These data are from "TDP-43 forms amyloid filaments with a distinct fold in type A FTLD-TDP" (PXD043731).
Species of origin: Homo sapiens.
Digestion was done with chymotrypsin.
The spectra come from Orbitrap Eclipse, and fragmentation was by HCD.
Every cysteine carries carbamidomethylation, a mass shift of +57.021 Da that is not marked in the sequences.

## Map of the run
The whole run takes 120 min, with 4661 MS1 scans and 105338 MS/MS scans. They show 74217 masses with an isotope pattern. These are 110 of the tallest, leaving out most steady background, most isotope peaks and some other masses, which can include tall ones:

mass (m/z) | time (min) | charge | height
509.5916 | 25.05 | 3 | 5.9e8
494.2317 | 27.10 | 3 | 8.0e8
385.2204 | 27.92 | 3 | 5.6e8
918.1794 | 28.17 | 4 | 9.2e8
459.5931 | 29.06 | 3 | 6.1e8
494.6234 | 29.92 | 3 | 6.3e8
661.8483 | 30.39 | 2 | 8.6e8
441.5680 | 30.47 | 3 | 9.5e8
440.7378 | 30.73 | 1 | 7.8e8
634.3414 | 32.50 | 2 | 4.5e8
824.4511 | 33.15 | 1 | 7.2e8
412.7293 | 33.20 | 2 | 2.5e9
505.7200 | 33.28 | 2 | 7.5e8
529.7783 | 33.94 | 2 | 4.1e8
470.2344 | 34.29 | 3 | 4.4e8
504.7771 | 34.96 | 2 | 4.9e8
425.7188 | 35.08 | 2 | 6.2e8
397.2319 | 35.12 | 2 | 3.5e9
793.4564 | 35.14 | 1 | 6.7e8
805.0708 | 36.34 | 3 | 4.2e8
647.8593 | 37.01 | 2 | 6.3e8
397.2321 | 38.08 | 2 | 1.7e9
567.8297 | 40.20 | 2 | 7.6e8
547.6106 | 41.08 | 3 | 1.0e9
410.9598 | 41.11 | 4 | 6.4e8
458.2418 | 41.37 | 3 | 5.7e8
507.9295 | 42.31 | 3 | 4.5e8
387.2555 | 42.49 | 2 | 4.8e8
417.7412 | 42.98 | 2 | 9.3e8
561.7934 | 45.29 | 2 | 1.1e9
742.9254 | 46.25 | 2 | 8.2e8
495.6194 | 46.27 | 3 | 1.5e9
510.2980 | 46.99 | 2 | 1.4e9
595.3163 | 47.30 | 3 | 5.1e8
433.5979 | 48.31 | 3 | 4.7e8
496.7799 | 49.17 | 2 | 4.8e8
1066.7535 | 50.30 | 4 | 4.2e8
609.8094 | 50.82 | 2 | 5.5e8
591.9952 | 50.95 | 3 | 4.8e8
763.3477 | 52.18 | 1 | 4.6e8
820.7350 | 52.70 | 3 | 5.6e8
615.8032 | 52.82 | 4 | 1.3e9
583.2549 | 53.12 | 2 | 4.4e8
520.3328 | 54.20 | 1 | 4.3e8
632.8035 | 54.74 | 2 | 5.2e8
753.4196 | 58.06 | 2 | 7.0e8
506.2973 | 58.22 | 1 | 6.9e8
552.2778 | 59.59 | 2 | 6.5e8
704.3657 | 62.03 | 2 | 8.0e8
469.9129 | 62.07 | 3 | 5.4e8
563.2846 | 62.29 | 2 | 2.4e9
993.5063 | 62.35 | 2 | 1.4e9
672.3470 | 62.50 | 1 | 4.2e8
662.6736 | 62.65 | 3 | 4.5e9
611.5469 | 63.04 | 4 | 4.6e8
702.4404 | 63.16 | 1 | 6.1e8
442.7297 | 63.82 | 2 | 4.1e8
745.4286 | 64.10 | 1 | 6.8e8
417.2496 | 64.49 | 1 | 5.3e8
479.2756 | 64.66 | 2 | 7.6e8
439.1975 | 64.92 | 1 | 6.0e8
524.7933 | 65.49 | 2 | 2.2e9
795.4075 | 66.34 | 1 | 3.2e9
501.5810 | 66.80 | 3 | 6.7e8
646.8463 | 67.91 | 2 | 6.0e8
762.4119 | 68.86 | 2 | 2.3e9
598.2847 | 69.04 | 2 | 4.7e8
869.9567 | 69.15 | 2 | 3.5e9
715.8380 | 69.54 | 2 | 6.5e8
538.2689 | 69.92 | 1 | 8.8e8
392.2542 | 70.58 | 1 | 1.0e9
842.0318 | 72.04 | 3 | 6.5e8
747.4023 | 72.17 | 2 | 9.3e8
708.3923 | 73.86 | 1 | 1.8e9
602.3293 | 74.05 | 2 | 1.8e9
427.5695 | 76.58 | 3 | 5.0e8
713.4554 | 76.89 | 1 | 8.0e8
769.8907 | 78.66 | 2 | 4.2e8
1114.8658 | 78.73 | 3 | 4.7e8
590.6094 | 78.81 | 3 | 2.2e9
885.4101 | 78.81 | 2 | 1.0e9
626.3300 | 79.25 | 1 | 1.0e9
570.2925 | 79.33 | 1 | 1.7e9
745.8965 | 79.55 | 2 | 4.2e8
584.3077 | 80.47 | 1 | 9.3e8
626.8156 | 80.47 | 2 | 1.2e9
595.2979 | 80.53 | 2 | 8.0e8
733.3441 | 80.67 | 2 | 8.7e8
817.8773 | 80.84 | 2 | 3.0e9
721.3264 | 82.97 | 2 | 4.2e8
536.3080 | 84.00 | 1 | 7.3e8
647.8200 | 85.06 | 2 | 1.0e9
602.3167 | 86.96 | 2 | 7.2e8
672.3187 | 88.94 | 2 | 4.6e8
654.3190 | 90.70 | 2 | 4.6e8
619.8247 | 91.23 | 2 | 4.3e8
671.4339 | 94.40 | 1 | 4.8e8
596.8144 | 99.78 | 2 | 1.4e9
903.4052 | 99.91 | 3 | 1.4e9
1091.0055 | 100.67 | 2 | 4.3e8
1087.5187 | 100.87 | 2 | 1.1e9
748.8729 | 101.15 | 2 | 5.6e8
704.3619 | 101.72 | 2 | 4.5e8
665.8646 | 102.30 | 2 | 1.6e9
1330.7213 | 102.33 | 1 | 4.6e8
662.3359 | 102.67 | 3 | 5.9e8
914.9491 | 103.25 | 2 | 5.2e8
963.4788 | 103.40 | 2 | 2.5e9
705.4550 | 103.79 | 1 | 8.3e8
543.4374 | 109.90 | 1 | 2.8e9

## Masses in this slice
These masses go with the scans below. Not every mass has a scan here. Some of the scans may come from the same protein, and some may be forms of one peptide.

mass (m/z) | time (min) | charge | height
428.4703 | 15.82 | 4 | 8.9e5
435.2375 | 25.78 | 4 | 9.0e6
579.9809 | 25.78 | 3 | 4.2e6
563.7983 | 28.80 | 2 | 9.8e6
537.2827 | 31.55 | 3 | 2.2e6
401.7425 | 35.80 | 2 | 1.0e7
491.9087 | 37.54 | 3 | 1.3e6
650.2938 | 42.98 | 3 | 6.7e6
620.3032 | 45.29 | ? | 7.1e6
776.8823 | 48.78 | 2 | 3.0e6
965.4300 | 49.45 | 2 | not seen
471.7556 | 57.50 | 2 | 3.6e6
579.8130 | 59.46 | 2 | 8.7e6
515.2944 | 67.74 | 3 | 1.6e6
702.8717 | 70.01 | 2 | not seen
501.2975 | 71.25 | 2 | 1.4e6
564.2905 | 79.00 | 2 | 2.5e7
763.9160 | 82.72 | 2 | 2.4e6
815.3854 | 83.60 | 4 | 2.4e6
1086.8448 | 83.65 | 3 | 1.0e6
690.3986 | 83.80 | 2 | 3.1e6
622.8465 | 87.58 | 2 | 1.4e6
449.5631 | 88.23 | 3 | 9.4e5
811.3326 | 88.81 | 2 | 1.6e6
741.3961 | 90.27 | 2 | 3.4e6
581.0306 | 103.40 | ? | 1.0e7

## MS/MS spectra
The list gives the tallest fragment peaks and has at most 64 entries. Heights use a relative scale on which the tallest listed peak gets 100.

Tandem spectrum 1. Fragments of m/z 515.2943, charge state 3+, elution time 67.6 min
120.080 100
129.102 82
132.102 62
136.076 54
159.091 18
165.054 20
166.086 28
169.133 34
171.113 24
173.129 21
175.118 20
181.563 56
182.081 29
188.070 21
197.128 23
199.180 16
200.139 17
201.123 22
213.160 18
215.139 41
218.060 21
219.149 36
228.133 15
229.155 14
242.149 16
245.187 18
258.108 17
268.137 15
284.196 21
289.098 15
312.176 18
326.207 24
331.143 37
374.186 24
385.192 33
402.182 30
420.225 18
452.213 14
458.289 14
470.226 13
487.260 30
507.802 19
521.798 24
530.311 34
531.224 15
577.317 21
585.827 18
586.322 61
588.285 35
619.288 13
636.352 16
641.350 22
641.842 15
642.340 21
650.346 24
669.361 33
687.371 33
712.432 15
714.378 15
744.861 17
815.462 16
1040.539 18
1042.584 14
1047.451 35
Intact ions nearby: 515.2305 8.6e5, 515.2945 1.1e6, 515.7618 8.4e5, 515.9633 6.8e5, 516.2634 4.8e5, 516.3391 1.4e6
Hits:
#1 KTEQVTKNIQELL: confident
Source protein: ARF GTPase-activating protein GIT1 (GIT1, Q9Y2X7)
Assigned peaks: 132.10 (y1), 245.19 (y2), 470.23 (b4-NH3), 487.26 (b4), 521.80 (b9++), 577.32 (b10-NH3++), 585.83 (b10++), 586.32 (b5), 641.35 (b11-H2O++), 641.84 (b11-NH3++), 642.34 (b11-NH3++ 13C), 650.35 (b11++), 669.36 (b6-H2O), 687.37 (b6), 815.46 (b7), 1042.58 (b9)

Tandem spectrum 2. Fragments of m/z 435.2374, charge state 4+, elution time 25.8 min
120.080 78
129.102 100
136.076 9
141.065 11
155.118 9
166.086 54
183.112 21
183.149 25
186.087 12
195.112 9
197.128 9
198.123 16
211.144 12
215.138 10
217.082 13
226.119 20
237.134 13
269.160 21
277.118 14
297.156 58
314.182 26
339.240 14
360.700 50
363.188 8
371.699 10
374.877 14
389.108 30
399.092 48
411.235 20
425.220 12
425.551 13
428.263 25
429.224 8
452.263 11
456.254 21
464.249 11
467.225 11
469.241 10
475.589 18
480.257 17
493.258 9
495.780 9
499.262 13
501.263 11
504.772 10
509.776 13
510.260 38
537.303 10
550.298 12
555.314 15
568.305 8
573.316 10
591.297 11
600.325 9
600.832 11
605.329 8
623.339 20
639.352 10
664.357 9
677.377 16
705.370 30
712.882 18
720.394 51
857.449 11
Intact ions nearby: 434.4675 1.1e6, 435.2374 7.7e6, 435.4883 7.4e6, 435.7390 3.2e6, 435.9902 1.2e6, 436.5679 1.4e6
Hits:
#1 KANPQDKVHPIKSEF: confident
Source protein: ARF GTPase-activating protein GIT1 (GIT1, Q9Y2X7)
Assigned peaks: 120.08 (immonium F), 166.09 (y1), 183.11 (b2-NH3), 183.15 (internal PI-CO), 186.09 (internal AN), 198.12 (internal PQ-CO), 211.14 (internal PI), 217.08 (internal SE), 226.12 (internal PQ), 237.13 (internal VH), 277.12 (y2-H2O), 297.16 (b3-NH3), 314.18 (b3), 339.24 (internal PIK), 360.70 (y6++), 411.24 (b4), 429.22 (y7++), 469.24 (internal PQDK), 475.59 (y12+++), 480.26 (internal DKVH), 501.26 (b9-NH3++), 509.78 (b9++), 510.26 (y4), 555.31 (internal PIKSE), 568.31 (internal PQDKV), 600.33 (y10++), 600.83 (y10++ 13C), 605.33 (y5-H2O), 623.34 (y5), 664.36 (y11++), 705.37 (internal PQDKVH), 712.88 (y12++), 720.39 (y6), 857.45 (y7)

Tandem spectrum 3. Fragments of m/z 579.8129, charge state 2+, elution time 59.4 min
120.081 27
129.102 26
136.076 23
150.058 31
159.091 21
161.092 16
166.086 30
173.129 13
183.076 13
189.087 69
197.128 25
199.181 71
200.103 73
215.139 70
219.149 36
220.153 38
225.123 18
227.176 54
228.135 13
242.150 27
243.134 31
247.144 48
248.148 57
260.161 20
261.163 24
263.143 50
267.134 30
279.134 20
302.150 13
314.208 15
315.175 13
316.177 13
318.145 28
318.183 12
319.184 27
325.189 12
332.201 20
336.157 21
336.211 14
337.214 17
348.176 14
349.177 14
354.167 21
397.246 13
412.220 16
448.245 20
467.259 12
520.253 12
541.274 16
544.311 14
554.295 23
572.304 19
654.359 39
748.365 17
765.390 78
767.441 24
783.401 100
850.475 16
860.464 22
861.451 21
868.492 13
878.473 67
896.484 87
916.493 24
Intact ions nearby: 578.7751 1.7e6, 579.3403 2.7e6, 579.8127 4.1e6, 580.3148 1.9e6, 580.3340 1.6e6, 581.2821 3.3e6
Hits:
#1 ELGGKSPNIIM: confident
Source protein: Aldehyde dehydrogenase, mitochondrial (ALDH2, P05091)
Assigned peaks: 150.06 (y1), 215.14 (a2), 225.12 (b2-H2O), 228.14 (internal LGG), 243.13 (b2), 263.14 (y2), 325.19 (internal PNI), 412.22 (internal SPNI), 467.26 (b5-H2O), 544.31 (a6), 554.30 (b6-H2O), 572.30 (b6), 765.39 (b8-H2O), 783.40 (b8), 868.49 (a9), 878.47 (b9-H2O), 896.48 (b9), 916.49 (y9)

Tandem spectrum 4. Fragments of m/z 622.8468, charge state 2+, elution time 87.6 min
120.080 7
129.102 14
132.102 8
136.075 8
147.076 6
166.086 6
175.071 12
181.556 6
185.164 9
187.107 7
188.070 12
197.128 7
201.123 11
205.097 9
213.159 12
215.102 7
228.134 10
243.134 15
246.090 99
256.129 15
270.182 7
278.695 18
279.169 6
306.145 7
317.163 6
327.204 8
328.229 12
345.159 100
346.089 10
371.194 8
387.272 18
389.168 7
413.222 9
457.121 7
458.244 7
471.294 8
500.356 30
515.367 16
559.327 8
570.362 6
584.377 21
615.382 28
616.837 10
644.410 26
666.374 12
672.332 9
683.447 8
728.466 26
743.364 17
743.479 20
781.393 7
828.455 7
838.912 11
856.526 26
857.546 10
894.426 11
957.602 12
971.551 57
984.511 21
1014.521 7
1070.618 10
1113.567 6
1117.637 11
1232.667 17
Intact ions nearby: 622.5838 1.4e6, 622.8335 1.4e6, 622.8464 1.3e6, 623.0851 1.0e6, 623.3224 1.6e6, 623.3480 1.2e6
Hits:
#1 SSVDQLDLRVL: confident
Source protein: Claudin-12 (CLDN12, P56749)
Assigned peaks: 132.10 (y1), 147.08 (a2), 175.07 (b2), 213.16 (y2-H2O), 256.13 (b3-H2O), 387.27 (y3), 389.17 (b4), 500.36 (y4), 615.38 (y5), 728.47 (y6), 856.53 (y7), 971.55 (y8), 1014.52 (b9), 1070.62 (y9)
Apparently also in the isolation window: KKDVIVQDDDVDCTLVEKRVL, charge 4, m/z 622.58; its peaks: 471.29 (b4), 515.37 (y4), 584.38 (b5), 644.41 (y5), 683.45 (b6), 743.48 (y6), 957.60 (y8), 1117.64 (y9), 1232.67 (y10)

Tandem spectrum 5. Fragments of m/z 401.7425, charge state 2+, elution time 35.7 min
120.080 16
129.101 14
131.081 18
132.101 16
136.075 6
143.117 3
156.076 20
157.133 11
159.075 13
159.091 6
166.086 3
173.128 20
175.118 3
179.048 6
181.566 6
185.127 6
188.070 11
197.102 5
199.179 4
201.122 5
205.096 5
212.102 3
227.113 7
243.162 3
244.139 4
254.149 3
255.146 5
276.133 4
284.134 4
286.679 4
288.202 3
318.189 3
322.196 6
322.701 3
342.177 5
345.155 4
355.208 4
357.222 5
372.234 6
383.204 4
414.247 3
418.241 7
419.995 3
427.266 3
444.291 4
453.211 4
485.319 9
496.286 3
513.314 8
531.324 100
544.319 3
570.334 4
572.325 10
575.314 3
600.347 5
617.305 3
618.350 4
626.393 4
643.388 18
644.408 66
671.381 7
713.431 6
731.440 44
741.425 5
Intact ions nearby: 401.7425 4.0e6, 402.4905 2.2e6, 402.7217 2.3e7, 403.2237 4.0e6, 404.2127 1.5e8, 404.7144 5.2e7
Hits:
#1 ASISRGVL: confident
Source protein: ARF GTPase-activating protein GIT1 (GIT1, Q9Y2X7)
Assigned peaks: 131.08 (a2), 132.10 (y1), 159.08 (b2), 173.13 (internal SI-CO), 201.12 (internal SI), 244.14 (internal SR), 254.15 (b3-H2O), 357.22 (y7-H2O++), 414.25 (internal ISRG), 427.27 (y4-NH3), 444.29 (y4), 513.31 (y5-H2O), 531.32 (y5), 626.39 (y6-H2O), 643.39 (a7), 644.41 (y6), 671.38 (b7), 713.43 (y7-H2O), 731.44 (y7)

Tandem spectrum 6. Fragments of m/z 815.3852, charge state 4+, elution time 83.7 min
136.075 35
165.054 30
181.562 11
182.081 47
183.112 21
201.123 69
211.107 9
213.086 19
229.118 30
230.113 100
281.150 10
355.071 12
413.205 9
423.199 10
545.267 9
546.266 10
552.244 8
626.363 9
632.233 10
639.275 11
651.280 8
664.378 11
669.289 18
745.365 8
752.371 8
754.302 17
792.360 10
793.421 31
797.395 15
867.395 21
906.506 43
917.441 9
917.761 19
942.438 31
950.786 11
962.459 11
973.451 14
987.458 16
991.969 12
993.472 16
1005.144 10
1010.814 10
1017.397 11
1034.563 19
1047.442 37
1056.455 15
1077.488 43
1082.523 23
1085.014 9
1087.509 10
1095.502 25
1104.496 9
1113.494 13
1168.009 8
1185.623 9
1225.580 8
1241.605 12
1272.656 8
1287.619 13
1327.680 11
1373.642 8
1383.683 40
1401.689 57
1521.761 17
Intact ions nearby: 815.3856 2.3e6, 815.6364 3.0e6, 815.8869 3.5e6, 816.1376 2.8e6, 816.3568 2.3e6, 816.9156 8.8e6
Hits:
#1 EVISDEHGIDPTGSYHGDSDLQLERINVY: probable
Source protein: Tubulin beta-2B chain (TUBB2B, Q9BVA1) (or a close relative)
Assigned peaks: 136.08 (immonium Y), 182.08 (y1), 201.12 (a2), 211.11 (b2-H2O), 213.09 (internal DP), 229.12 (b2), 281.15 (y2), 423.20 (internal HGID), 664.38 (y5), 752.37 (y13-H2O++), 792.36 (b7-H2O), 793.42 (y6), 867.40 (b8), 906.51 (y7), 917.76 (b25+++), 962.46 (b9-H2O), 993.47 (b27+++), 1010.81 (y27+++), 1034.56 (y8), 1047.44 (b20-H2O++), 1056.46 (b20++), 1077.49 (b10-H2O), 1082.52 (y19++), 1095.50 (b10), 1168.01 (b22-H2O++), 1521.76 (y13)

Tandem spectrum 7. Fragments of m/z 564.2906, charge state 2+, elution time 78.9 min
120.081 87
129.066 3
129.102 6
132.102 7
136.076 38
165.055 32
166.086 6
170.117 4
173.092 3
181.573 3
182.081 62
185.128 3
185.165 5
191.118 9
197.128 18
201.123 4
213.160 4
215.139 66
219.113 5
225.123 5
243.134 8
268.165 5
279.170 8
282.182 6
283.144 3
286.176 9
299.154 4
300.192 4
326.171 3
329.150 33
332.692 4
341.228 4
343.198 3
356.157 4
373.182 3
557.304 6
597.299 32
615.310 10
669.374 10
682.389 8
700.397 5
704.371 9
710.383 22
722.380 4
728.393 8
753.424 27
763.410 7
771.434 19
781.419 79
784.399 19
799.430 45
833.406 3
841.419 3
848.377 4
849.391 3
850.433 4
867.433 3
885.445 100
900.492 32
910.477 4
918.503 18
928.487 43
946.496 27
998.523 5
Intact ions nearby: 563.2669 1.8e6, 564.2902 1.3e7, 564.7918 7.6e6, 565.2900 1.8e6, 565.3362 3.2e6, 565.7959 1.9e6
Hits:
#1 ELTDRLAFY: confident
Source protein: ARF GTPase-activating protein GIT1 (GIT1, Q9Y2X7) (or a close relative)
Assigned peaks: 120.08 (immonium F), 136.08 (immonium Y), 182.08 (y1), 185.13 (internal LA), 191.12 (internal AF-CO), 215.14 (a2), 219.11 (internal AF), 225.12 (b2-H2O), 243.13 (b2), 299.15 (b5-H2O++), 326.17 (b3-H2O), 329.15 (y2), 341.23 (internal RLA), 373.18 (internal TDR), 597.30 (b5-H2O), 615.31 (b5), 669.37 (y5), 700.40 (a6), 710.38 (b6-H2O), 728.39 (b6), 771.43 (a7), 781.42 (b7-H2O), 784.40 (y6), 799.43 (b7), 867.43 (y7-H2O), 885.45 (y7), 918.50 (a8), 928.49 (b8-H2O), 946.50 (b8), 998.52 (y8)

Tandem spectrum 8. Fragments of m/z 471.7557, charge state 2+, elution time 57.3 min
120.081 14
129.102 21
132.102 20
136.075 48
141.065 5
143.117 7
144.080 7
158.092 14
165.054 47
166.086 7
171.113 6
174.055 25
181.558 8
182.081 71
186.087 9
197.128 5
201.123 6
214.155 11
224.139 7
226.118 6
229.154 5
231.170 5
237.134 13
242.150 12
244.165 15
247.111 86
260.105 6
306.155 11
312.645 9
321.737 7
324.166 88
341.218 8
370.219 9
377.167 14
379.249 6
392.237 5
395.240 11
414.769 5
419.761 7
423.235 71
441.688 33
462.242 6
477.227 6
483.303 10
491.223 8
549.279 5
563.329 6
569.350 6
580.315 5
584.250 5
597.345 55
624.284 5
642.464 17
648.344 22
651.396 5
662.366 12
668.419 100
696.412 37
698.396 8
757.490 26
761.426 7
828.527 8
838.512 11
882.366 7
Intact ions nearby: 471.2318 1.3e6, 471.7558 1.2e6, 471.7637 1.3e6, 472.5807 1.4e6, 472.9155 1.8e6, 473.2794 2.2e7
Hits:
#1 SVHVPAGLY: confident
Source protein: ARF GTPase-activating protein GIT1 (GIT1, Q9Y2X7)
Assigned peaks: 136.08 (immonium Y), 182.08 (y1), 226.12 (internal PAG), 242.15 (internal AGL), 306.16 (b3-H2O), 324.17 (b3), 395.24 (a4), 423.24 (b4), 648.34 (b7), 761.43 (b8)

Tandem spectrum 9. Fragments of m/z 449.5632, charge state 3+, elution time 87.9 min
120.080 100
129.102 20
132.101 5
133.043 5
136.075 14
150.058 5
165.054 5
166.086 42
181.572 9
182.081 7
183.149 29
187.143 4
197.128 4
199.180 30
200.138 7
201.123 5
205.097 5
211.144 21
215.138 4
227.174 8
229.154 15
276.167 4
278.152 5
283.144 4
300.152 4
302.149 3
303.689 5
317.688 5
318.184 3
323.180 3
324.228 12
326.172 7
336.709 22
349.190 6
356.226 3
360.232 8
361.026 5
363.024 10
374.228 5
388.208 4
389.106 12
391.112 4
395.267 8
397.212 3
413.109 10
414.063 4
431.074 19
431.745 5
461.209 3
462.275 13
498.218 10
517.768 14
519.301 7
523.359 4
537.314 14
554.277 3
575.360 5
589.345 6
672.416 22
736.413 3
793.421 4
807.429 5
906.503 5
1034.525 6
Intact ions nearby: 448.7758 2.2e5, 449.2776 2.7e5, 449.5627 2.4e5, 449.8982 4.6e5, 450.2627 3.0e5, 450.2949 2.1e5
Hits:
#1 HGKTIPIDGDFF: confident
Source protein: Aldehyde dehydrogenase, mitochondrial (ALDH2, P05091)
Assigned peaks: 120.08 (immonium F), 166.09 (y1), 317.69 (b6++), 323.18 (b3), 324.23 (internal IPI), 326.17 (internal PID), 374.23 (b7++), 431.75 (b8++), 498.22 (internal PIDGD), 517.77 (b10++), 519.30 (b5-H2O), 537.31 (b5), 1034.53 (b10)

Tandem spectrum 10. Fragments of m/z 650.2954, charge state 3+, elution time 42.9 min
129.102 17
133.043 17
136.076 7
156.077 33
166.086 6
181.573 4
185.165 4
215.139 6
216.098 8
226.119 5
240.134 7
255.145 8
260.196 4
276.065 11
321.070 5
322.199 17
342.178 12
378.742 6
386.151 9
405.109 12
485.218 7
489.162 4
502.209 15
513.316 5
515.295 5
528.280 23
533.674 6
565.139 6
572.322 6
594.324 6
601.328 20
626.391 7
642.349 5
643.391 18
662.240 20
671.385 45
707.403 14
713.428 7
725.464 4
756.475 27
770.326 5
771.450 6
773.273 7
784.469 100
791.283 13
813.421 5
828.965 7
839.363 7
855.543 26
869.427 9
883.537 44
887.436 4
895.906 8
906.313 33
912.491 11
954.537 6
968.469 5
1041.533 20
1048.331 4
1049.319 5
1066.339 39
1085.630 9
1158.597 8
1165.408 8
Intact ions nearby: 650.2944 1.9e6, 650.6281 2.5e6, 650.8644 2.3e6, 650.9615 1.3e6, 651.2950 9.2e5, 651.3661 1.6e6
Hits:
#1 ASISRGVLVCDECCSVH: confident
Source protein: ARF GTPase-activating protein GIT1 (GIT1, Q9Y2X7)
Assigned peaks: 133.04 (immonium C(cam)), 156.08 (y1), 255.15 (y2), 276.07 (internal CD), 321.07 (internal CC), 342.18 (y3), 405.11 (internal CDE), 502.21 (y4), 515.30 (b5), 533.67 (y8++), 565.14 (internal CDEC), 572.32 (b6), 643.39 (a7), 662.24 (y5), 671.39 (b7), 756.48 (a8), 773.27 (y6-H2O), 784.47 (b8), 791.28 (y6), 839.36 (y14++), 855.54 (a9), 883.54 (b9), 895.91 (y15++), 906.31 (y7), 1048.33 (y8-H2O), 1066.34 (y8), 1158.60 (b11), 1165.41 (y9)

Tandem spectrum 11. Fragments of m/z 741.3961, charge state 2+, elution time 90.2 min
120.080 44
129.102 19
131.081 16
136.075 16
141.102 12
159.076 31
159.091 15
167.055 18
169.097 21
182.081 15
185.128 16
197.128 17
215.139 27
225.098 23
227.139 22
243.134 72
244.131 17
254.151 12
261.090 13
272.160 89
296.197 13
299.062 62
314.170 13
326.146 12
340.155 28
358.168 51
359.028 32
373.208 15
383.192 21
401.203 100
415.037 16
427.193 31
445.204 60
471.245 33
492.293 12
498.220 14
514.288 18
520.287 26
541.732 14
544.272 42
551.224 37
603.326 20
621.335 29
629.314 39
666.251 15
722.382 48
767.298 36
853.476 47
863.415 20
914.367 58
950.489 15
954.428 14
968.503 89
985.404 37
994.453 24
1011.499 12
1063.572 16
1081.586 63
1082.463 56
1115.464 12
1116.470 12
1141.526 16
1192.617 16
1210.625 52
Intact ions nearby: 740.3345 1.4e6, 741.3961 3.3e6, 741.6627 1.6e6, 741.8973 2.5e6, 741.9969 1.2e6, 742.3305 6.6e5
Hits:
#1 SAIEIDIPVVSHTT: confident
Source protein: Claudin-12 (CLDN12, P56749)
Assigned peaks: 131.08 (a2), 159.08 (b2), 185.13 (internal AI), 197.13 (internal PV), 215.14 (internal IE-CO), 225.10 (internal SH), 243.13 (internal IE), 254.15 (b3-H2O), 272.16 (b3), 296.20 (internal PVV), 314.17 (internal AIE), 326.15 (internal SHT), 358.17 (y3), 373.21 (a4), 383.19 (b4-H2O), 401.20 (b4), 427.19 (y4-H2O), 445.20 (y4), 471.25 (internal IEID), 514.29 (b5), 520.29 (internal PVVSH), 544.27 (y5), 621.34 (internal PVVSHT), 629.31 (b6), 722.38 (y7-H2O), 853.48 (y8), 950.49 (y9-H2O), 968.50 (y9), 1063.57 (y10-H2O), 1081.59 (y10), 1192.62 (y11-H2O), 1210.63 (y11)

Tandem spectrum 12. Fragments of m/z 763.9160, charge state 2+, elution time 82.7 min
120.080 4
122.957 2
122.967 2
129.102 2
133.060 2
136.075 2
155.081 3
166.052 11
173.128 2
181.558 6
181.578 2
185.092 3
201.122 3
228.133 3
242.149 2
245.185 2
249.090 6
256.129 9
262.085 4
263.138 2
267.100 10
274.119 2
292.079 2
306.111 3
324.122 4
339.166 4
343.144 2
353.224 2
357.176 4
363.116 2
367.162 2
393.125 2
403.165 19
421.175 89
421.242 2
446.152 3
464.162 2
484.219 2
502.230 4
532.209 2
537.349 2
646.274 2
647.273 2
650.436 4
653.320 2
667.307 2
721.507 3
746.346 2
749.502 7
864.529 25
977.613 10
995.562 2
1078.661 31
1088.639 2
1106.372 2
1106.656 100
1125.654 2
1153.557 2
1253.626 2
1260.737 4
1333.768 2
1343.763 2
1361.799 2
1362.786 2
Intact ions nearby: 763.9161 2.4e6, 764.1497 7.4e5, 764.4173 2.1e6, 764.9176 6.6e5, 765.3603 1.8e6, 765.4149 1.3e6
Hits:
#1 VPRAILVDLEPGTM[Oxidation]: confident
Source protein: Tubulin beta-2B chain (TUBB2B, Q9BVA1) (or a close relative)
Assigned peaks: 155.08 (internal PG), 166.05 (y1), 249.09 (y2-H2O), 256.13 (internal PGT), 267.10 (y2), 306.11 (y3-H2O), 324.12 (y3), 357.18 (y4-CH4SO), 403.17 (y4-H2O), 421.18 (y4), 532.21 (y5-H2O), 537.35 (b5), 650.44 (b6), 721.51 (a7), 749.50 (b7), 864.53 (b8), 977.61 (b9), 1078.66 (a10), 1088.64 (b10-H2O), 1106.66 (b10), 1260.74 (b12), 1343.76 (b13-H2O)

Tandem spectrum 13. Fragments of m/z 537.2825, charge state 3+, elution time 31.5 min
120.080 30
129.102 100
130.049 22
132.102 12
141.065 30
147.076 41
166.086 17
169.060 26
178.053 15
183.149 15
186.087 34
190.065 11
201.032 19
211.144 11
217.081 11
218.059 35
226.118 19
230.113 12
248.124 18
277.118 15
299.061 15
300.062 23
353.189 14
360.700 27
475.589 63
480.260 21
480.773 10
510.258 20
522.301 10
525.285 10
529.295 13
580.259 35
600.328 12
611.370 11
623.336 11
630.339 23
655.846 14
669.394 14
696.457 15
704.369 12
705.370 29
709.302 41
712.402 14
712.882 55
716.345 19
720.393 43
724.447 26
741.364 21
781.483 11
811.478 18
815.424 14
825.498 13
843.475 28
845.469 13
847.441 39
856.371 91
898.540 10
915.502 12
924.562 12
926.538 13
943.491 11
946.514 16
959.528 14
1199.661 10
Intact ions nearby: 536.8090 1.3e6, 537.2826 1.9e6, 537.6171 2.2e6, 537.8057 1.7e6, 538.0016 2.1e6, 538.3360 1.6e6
Relative to scan 2, the neutral mass is about 128.09 Da lighter. The peaks in common include that scan's y1, y4, y5, y6, y6++, y10++, y12++ and y12+++. Shifted by that mass: that scan's b3 to 186.09 (b2 here).
Hits:
#1 ANPQDKVHPIKSEF: probable
Source protein: ARF GTPase-activating protein GIT1 (GIT1, Q9Y2X7)
Assigned peaks: 120.08 (immonium F), 166.09 (y1), 169.06 (b2-NH3), 186.09 (b2), 277.12 (y2-H2O), 360.70 (y6++), 475.59 (y12+++), 480.26 (internal DKVH), 510.26 (y4), 600.33 (y10++), 623.34 (y5), 655.85 (y11-NH3++), 704.37 (y12-NH3++), 705.37 (internal PQDKVH), 712.88 (y12++), 720.39 (y6), 1199.66 (y10)

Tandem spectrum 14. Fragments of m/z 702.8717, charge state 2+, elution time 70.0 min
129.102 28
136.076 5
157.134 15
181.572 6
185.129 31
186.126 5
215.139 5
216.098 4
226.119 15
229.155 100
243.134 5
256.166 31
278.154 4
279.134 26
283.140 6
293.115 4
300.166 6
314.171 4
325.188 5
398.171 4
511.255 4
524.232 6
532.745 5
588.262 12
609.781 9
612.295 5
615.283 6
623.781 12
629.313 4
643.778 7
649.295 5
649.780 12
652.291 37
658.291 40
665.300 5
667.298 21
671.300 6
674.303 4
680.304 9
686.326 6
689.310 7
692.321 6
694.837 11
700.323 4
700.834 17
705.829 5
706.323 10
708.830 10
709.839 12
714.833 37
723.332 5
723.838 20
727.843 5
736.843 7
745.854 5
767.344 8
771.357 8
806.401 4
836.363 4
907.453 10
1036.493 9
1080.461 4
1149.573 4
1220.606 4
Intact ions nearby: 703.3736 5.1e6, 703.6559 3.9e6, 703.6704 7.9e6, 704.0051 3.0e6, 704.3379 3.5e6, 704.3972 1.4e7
Hits:
#1 LAALETLDNGKPY: confident
Source protein: Aldehyde dehydrogenase, mitochondrial (ALDH2, P05091)
Assigned peaks: 136.08 (immonium Y), 157.13 (a2), 185.13 (b2), 256.17 (b3), 279.13 (y2), 806.40 (y7), 907.45 (y8), 1036.49 (y9), 1149.57 (y10), 1220.61 (y11)

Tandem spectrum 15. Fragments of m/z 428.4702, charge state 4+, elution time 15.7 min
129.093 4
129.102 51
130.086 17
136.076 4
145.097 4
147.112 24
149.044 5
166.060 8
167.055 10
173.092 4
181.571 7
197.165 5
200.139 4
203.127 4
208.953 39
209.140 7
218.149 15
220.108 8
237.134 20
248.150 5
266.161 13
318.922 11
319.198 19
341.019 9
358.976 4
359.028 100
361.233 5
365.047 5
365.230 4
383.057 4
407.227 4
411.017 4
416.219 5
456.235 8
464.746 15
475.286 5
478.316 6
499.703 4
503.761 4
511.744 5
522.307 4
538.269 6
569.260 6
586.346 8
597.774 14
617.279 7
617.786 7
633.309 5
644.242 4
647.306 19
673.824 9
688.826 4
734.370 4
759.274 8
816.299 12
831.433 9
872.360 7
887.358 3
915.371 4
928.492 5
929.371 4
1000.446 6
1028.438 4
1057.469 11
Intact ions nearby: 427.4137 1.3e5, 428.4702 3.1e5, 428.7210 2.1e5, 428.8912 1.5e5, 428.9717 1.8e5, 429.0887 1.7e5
Hits:
#1 VHKLPCRDDDGVTAK: confident
Source protein: ARF GTPase-activating protein GIT1 (GIT1, Q9Y2X7)
Assigned peaks: 129.10 (y1-H2O), 130.09 (y1-NH3), 147.11 (y1), 200.14 (y2-H2O), 209.14 (a2), 218.15 (y2), 237.13 (b2), 319.20 (y3), 365.23 (b3), 475.29 (y5), 478.32 (b4), 503.76 (b8++), 617.28 (y11++), 617.79 (y11++ 13C), 644.24 (internal PCRDD), 647.31 (b11++), 673.82 (y12++), 759.27 (internal PCRDDD)

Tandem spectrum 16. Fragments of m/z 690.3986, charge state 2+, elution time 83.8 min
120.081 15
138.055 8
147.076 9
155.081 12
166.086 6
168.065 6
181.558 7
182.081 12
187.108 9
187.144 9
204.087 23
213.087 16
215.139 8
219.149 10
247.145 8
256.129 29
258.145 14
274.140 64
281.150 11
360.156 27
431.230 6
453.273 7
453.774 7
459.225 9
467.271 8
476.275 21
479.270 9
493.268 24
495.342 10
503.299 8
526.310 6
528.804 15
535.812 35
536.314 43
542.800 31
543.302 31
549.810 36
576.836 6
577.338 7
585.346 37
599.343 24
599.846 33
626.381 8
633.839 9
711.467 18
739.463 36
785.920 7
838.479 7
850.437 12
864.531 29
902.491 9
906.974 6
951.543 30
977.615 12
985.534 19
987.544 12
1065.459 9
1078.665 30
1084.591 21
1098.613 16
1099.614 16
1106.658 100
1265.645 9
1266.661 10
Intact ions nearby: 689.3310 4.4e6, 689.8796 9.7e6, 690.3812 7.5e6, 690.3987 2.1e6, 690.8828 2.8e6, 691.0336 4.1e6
Compared with scan 12, this peptide measures about 147.03 Da lighter. Shared peaks include scan 12's b8, b9 and b10. Moved by the same mass: scan 12's y4 to 274.14 (y3 here).
Hits:
#1 VPRAILVDLEPGT: likely
Source protein: Tubulin beta-2B chain (TUBB2B, Q9BVA1) (or a close relative), if the peptide is right
Assigned peaks: 256.13 (y3-H2O), 274.14 (y3), 864.53 (b8), 977.62 (b9), 1078.67 (a10), 1106.66 (b10)

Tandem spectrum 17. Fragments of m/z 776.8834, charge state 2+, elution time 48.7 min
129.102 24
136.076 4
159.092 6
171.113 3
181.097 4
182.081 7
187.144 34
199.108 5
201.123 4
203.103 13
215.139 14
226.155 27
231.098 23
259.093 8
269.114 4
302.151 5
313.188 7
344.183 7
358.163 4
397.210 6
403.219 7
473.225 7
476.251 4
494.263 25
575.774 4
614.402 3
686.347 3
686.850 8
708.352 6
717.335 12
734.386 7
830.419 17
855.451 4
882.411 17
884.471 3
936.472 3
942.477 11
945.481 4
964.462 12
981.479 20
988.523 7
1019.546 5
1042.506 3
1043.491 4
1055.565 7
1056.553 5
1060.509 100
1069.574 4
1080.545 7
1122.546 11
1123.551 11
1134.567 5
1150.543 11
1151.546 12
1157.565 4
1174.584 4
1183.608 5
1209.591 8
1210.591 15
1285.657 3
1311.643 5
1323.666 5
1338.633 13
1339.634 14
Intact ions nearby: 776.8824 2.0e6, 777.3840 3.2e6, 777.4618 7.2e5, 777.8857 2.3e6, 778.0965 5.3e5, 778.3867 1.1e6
Hits:
#1 TIEEVVGRANNSTY: confident
Source protein: Aldehyde dehydrogenase, mitochondrial (ALDH2, P05091)
Assigned peaks: 136.08 (immonium Y), 182.08 (y1), 187.14 (a2), 215.14 (b2), 344.18 (b3), 358.16 (internal EEV), 473.23 (b4), 686.35 (b13++), 882.41 (y8), 981.48 (y9), 1069.57 (b10), 1080.55 (y10), 1183.61 (b11), 1209.59 (y11), 1338.63 (y12), 1339.63 (y12 13C)

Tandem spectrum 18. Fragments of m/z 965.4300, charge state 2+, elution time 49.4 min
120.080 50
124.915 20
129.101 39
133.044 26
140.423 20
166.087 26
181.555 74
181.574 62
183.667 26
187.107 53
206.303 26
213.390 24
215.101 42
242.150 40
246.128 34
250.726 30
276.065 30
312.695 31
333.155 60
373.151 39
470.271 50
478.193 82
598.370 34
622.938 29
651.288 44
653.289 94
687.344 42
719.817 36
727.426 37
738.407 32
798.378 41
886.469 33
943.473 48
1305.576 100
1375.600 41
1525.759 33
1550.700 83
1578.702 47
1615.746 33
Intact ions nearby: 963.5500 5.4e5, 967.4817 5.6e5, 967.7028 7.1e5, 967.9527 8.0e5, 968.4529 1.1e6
Hits:
#1 DVVRKESESCDCLQGF as its M+1 isotope: probable
Source protein: Tubulin beta-2B chain (TUBB2B, Q9BVA1) (or a close relative)
Assigned peaks: 120.08 (immonium F), 133.04 (immonium C(cam)), 166.09 (y1), 187.11 (a2), 215.10 (b2), 333.16 (y3-H2O), 470.27 (b4), 598.37 (b5), 653.29 (b11++), 943.47 (b8), 1305.58 (b11), 1550.70 (a13), 1578.70 (b13)

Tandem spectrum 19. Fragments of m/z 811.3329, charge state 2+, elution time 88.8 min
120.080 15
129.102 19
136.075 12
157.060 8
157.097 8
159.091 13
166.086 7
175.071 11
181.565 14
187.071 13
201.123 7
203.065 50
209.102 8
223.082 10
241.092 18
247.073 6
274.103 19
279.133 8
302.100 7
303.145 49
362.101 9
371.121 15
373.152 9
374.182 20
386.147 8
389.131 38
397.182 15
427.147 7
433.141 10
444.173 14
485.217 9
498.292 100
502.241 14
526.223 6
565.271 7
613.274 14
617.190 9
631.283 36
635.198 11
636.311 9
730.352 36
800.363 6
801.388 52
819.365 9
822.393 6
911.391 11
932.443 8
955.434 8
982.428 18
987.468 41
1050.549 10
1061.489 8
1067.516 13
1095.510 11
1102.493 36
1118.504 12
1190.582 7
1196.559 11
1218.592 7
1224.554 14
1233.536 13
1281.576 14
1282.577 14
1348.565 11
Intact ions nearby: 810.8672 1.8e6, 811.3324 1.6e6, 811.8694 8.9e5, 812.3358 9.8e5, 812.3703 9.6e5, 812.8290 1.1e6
Hits:
#1 SDADMDWAVEQAHF: confident
Source protein: Aldehyde dehydrogenase, mitochondrial (ALDH2, P05091)
Assigned peaks: 120.08 (immonium F), 159.09 (immonium W), 166.09 (y1), 175.07 (a2), 187.07 (internal DA), 203.07 (b2), 209.10 (internal AH), 247.07 (internal DM), 274.10 (b3), 302.10 (internal DAD), 303.15 (y2), 362.10 (internal DMD), 371.12 (b4-H2O), 373.15 (internal DWA), 374.18 (y3), 389.13 (b4), 433.14 (internal DADM), 485.22 (y4-NH3), 502.24 (y4), 613.27 (y5-H2O), 617.19 (b6-H2O), 631.28 (y5), 635.20 (b6), 730.35 (y6), 801.39 (y7), 987.47 (y8), 1102.49 (y9), 1233.54 (y10), 1348.57 (y11)

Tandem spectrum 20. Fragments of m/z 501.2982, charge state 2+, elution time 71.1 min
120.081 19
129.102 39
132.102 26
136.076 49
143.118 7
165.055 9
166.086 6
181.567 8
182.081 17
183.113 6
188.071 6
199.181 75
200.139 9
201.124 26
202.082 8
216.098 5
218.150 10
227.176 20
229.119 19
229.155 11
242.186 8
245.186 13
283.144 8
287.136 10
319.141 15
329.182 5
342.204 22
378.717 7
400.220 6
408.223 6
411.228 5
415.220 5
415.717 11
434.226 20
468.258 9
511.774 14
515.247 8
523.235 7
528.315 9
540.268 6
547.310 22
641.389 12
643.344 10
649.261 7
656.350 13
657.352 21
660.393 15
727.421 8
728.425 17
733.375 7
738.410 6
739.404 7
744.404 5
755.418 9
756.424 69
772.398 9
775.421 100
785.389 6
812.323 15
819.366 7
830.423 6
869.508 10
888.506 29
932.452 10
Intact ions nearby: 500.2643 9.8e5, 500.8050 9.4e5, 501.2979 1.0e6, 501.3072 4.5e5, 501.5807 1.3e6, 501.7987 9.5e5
Hits:
#1 IIDILSEAK: confident
Source protein: ARF GTPase-activating protein GIT1 (GIT1, Q9Y2X7)
Assigned peaks: 129.10 (y1-H2O), 199.18 (a2), 200.14 (y2-H2O), 201.12 (y2-NH3), 218.15 (y2), 227.18 (b2), 329.18 (y3-H2O), 342.20 (b3), 434.23 (y4), 547.31 (y5), 660.39 (y6), 775.42 (y7), 888.51 (y8)

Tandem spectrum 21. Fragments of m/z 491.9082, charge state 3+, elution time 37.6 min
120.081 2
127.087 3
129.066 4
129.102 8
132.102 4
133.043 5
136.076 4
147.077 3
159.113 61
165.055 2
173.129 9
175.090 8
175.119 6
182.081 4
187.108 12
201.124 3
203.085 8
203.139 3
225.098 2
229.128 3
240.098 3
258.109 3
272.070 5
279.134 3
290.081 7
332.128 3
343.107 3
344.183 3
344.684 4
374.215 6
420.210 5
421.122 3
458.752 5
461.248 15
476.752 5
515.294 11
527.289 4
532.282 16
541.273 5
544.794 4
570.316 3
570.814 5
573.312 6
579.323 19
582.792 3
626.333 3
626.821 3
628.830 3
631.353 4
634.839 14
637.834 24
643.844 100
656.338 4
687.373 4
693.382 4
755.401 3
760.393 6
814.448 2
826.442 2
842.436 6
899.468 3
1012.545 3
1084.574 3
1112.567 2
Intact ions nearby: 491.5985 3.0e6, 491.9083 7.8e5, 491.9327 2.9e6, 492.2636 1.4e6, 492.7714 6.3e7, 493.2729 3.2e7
Hits:
#1 HSSVRTGNLETCL: likely
Source protein: ARF GTPase-activating protein GIT1 (GIT1, Q9Y2X7) (or a close relative), if the peptide is right
Assigned peaks: 132.10 (y1), 133.04 (immonium C(cam)), 225.10 (b2), 420.21 (b8++), 476.75 (b9++), 541.27 (b10++), 582.79 (b11-H2O++)

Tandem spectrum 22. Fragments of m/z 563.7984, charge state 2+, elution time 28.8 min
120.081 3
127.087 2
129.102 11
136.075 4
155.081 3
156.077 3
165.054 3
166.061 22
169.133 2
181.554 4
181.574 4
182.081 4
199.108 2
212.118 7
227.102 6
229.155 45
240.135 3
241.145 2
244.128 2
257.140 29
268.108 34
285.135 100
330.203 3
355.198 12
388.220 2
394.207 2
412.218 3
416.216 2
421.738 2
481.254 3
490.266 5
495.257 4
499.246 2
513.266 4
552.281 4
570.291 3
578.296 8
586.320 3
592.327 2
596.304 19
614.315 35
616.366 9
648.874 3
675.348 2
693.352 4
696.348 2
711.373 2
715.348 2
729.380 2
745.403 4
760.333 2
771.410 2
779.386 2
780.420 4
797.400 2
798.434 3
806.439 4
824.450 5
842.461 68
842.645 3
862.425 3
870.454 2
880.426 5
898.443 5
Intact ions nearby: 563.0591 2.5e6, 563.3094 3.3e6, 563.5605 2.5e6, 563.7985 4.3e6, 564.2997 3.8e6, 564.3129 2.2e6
Hits:
#1 FHPEKGTTPL: confident
Source protein: ARF GTPase-activating protein GIT1 (GIT1, Q9Y2X7)
Assigned peaks: 120.08 (immonium F), 199.11 (internal TP), 227.10 (internal PE), 229.16 (y2), 257.14 (a2), 285.14 (b2), 330.20 (y3), 355.20 (internal PEK), 388.22 (internal KGTT), 412.22 (internal PEKG), 416.22 (internal EKGT), 421.74 (y8++), 481.25 (y9-H2O++), 490.27 (y9++), 513.27 (internal PEKGT), 614.32 (internal PEKGTT), 616.37 (y6), 696.35 (b6), 745.40 (y7), 779.39 (b7-H2O), 797.40 (b7), 824.45 (y8-H2O), 842.46 (y8), 870.45 (a8), 880.43 (b8-H2O), 898.44 (b8)

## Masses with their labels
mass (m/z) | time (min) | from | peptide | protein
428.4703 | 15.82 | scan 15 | VHKLPCRDDDGVTAK | GIT1
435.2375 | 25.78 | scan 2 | KANPQDKVHPIKSEF | GIT1
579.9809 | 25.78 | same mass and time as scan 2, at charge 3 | KANPQDKVHPIKSEF | GIT1
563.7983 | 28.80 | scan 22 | FHPEKGTTPL | GIT1
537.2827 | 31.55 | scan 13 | ANPQDKVHPIKSEF | GIT1
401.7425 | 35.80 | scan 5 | ASISRGVL | GIT1
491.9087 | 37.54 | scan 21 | HSSVRTGNLETCL (uncertain) | GIT1 (or a close relative), if the peptide is right
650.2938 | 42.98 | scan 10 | ASISRGVLVCDECCSVH | GIT1
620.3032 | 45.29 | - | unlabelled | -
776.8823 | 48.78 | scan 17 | TIEEVVGRANNSTY | ALDH2
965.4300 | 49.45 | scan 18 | DVVRKESESCDCLQGF as its M+1 isotope | TUBB2B (or a close relative)
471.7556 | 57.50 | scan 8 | SVHVPAGLY | GIT1
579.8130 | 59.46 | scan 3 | ELGGKSPNIIM | ALDH2
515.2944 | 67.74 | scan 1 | KTEQVTKNIQELL | GIT1
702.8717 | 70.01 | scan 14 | LAALETLDNGKPY | ALDH2
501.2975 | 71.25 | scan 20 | IIDILSEAK | GIT1
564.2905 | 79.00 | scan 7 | ELTDRLAFY | GIT1 (or a close relative)
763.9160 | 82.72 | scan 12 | VPRAILVDLEPGTM[Oxidation] | TUBB2B (or a close relative)
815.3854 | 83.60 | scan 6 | EVISDEHGIDPTGSYHGDSDLQLERINVY | TUBB2B (or a close relative)
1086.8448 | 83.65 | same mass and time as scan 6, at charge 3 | EVISDEHGIDPTGSYHGDSDLQLERINVY | TUBB2B (or a close relative)
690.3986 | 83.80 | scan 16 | VPRAILVDLEPGT (uncertain) | TUBB2B (or a close relative), if the peptide is right
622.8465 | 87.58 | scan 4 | SSVDQLDLRVL | CLDN12
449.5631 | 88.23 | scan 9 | HGKTIPIDGDFF | ALDH2
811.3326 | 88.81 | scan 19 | SDADMDWAVEQAHF | ALDH2
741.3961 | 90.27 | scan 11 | SAIEIDIPVVSHTT | CLDN12
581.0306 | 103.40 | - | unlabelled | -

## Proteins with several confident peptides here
- Scans 1, 2, 5, 7, 8, 10, 13, 15, 20 and 22: 10 peptides of ARF GTPase-activating protein GIT1 (GIT1, Q9Y2X7). These scans cover residues 22-38, 92-106, 117-131, 162-171, 225-233, 344-352, 546-554 and 648-660 of its 761 residues. 1 of the peptides could also come from a close relative. Scan 21 may belong here too.
- Scans 3, 9, 14, 17 and 19: 5 peptides of Aldehyde dehydrogenase, mitochondrial (ALDH2, P05091). These scans cover residues 119-131, 157-168, 285-309 and 429-442 of its 517 residues.
- Scans 4 and 11: 2 peptides of Claudin-12 (CLDN12, P56749). These scans cover residues 76-86 and 231-244 of its 244 residues.
- Scans 6, 12 and 18: 3 peptides of Tubulin beta-2B chain (TUBB2B, Q9BVA1). These scans cover residues 22-50, 60-73 and 118-133 of its 445 residues. Each could also come from a close relative. Scan 16 may belong here too.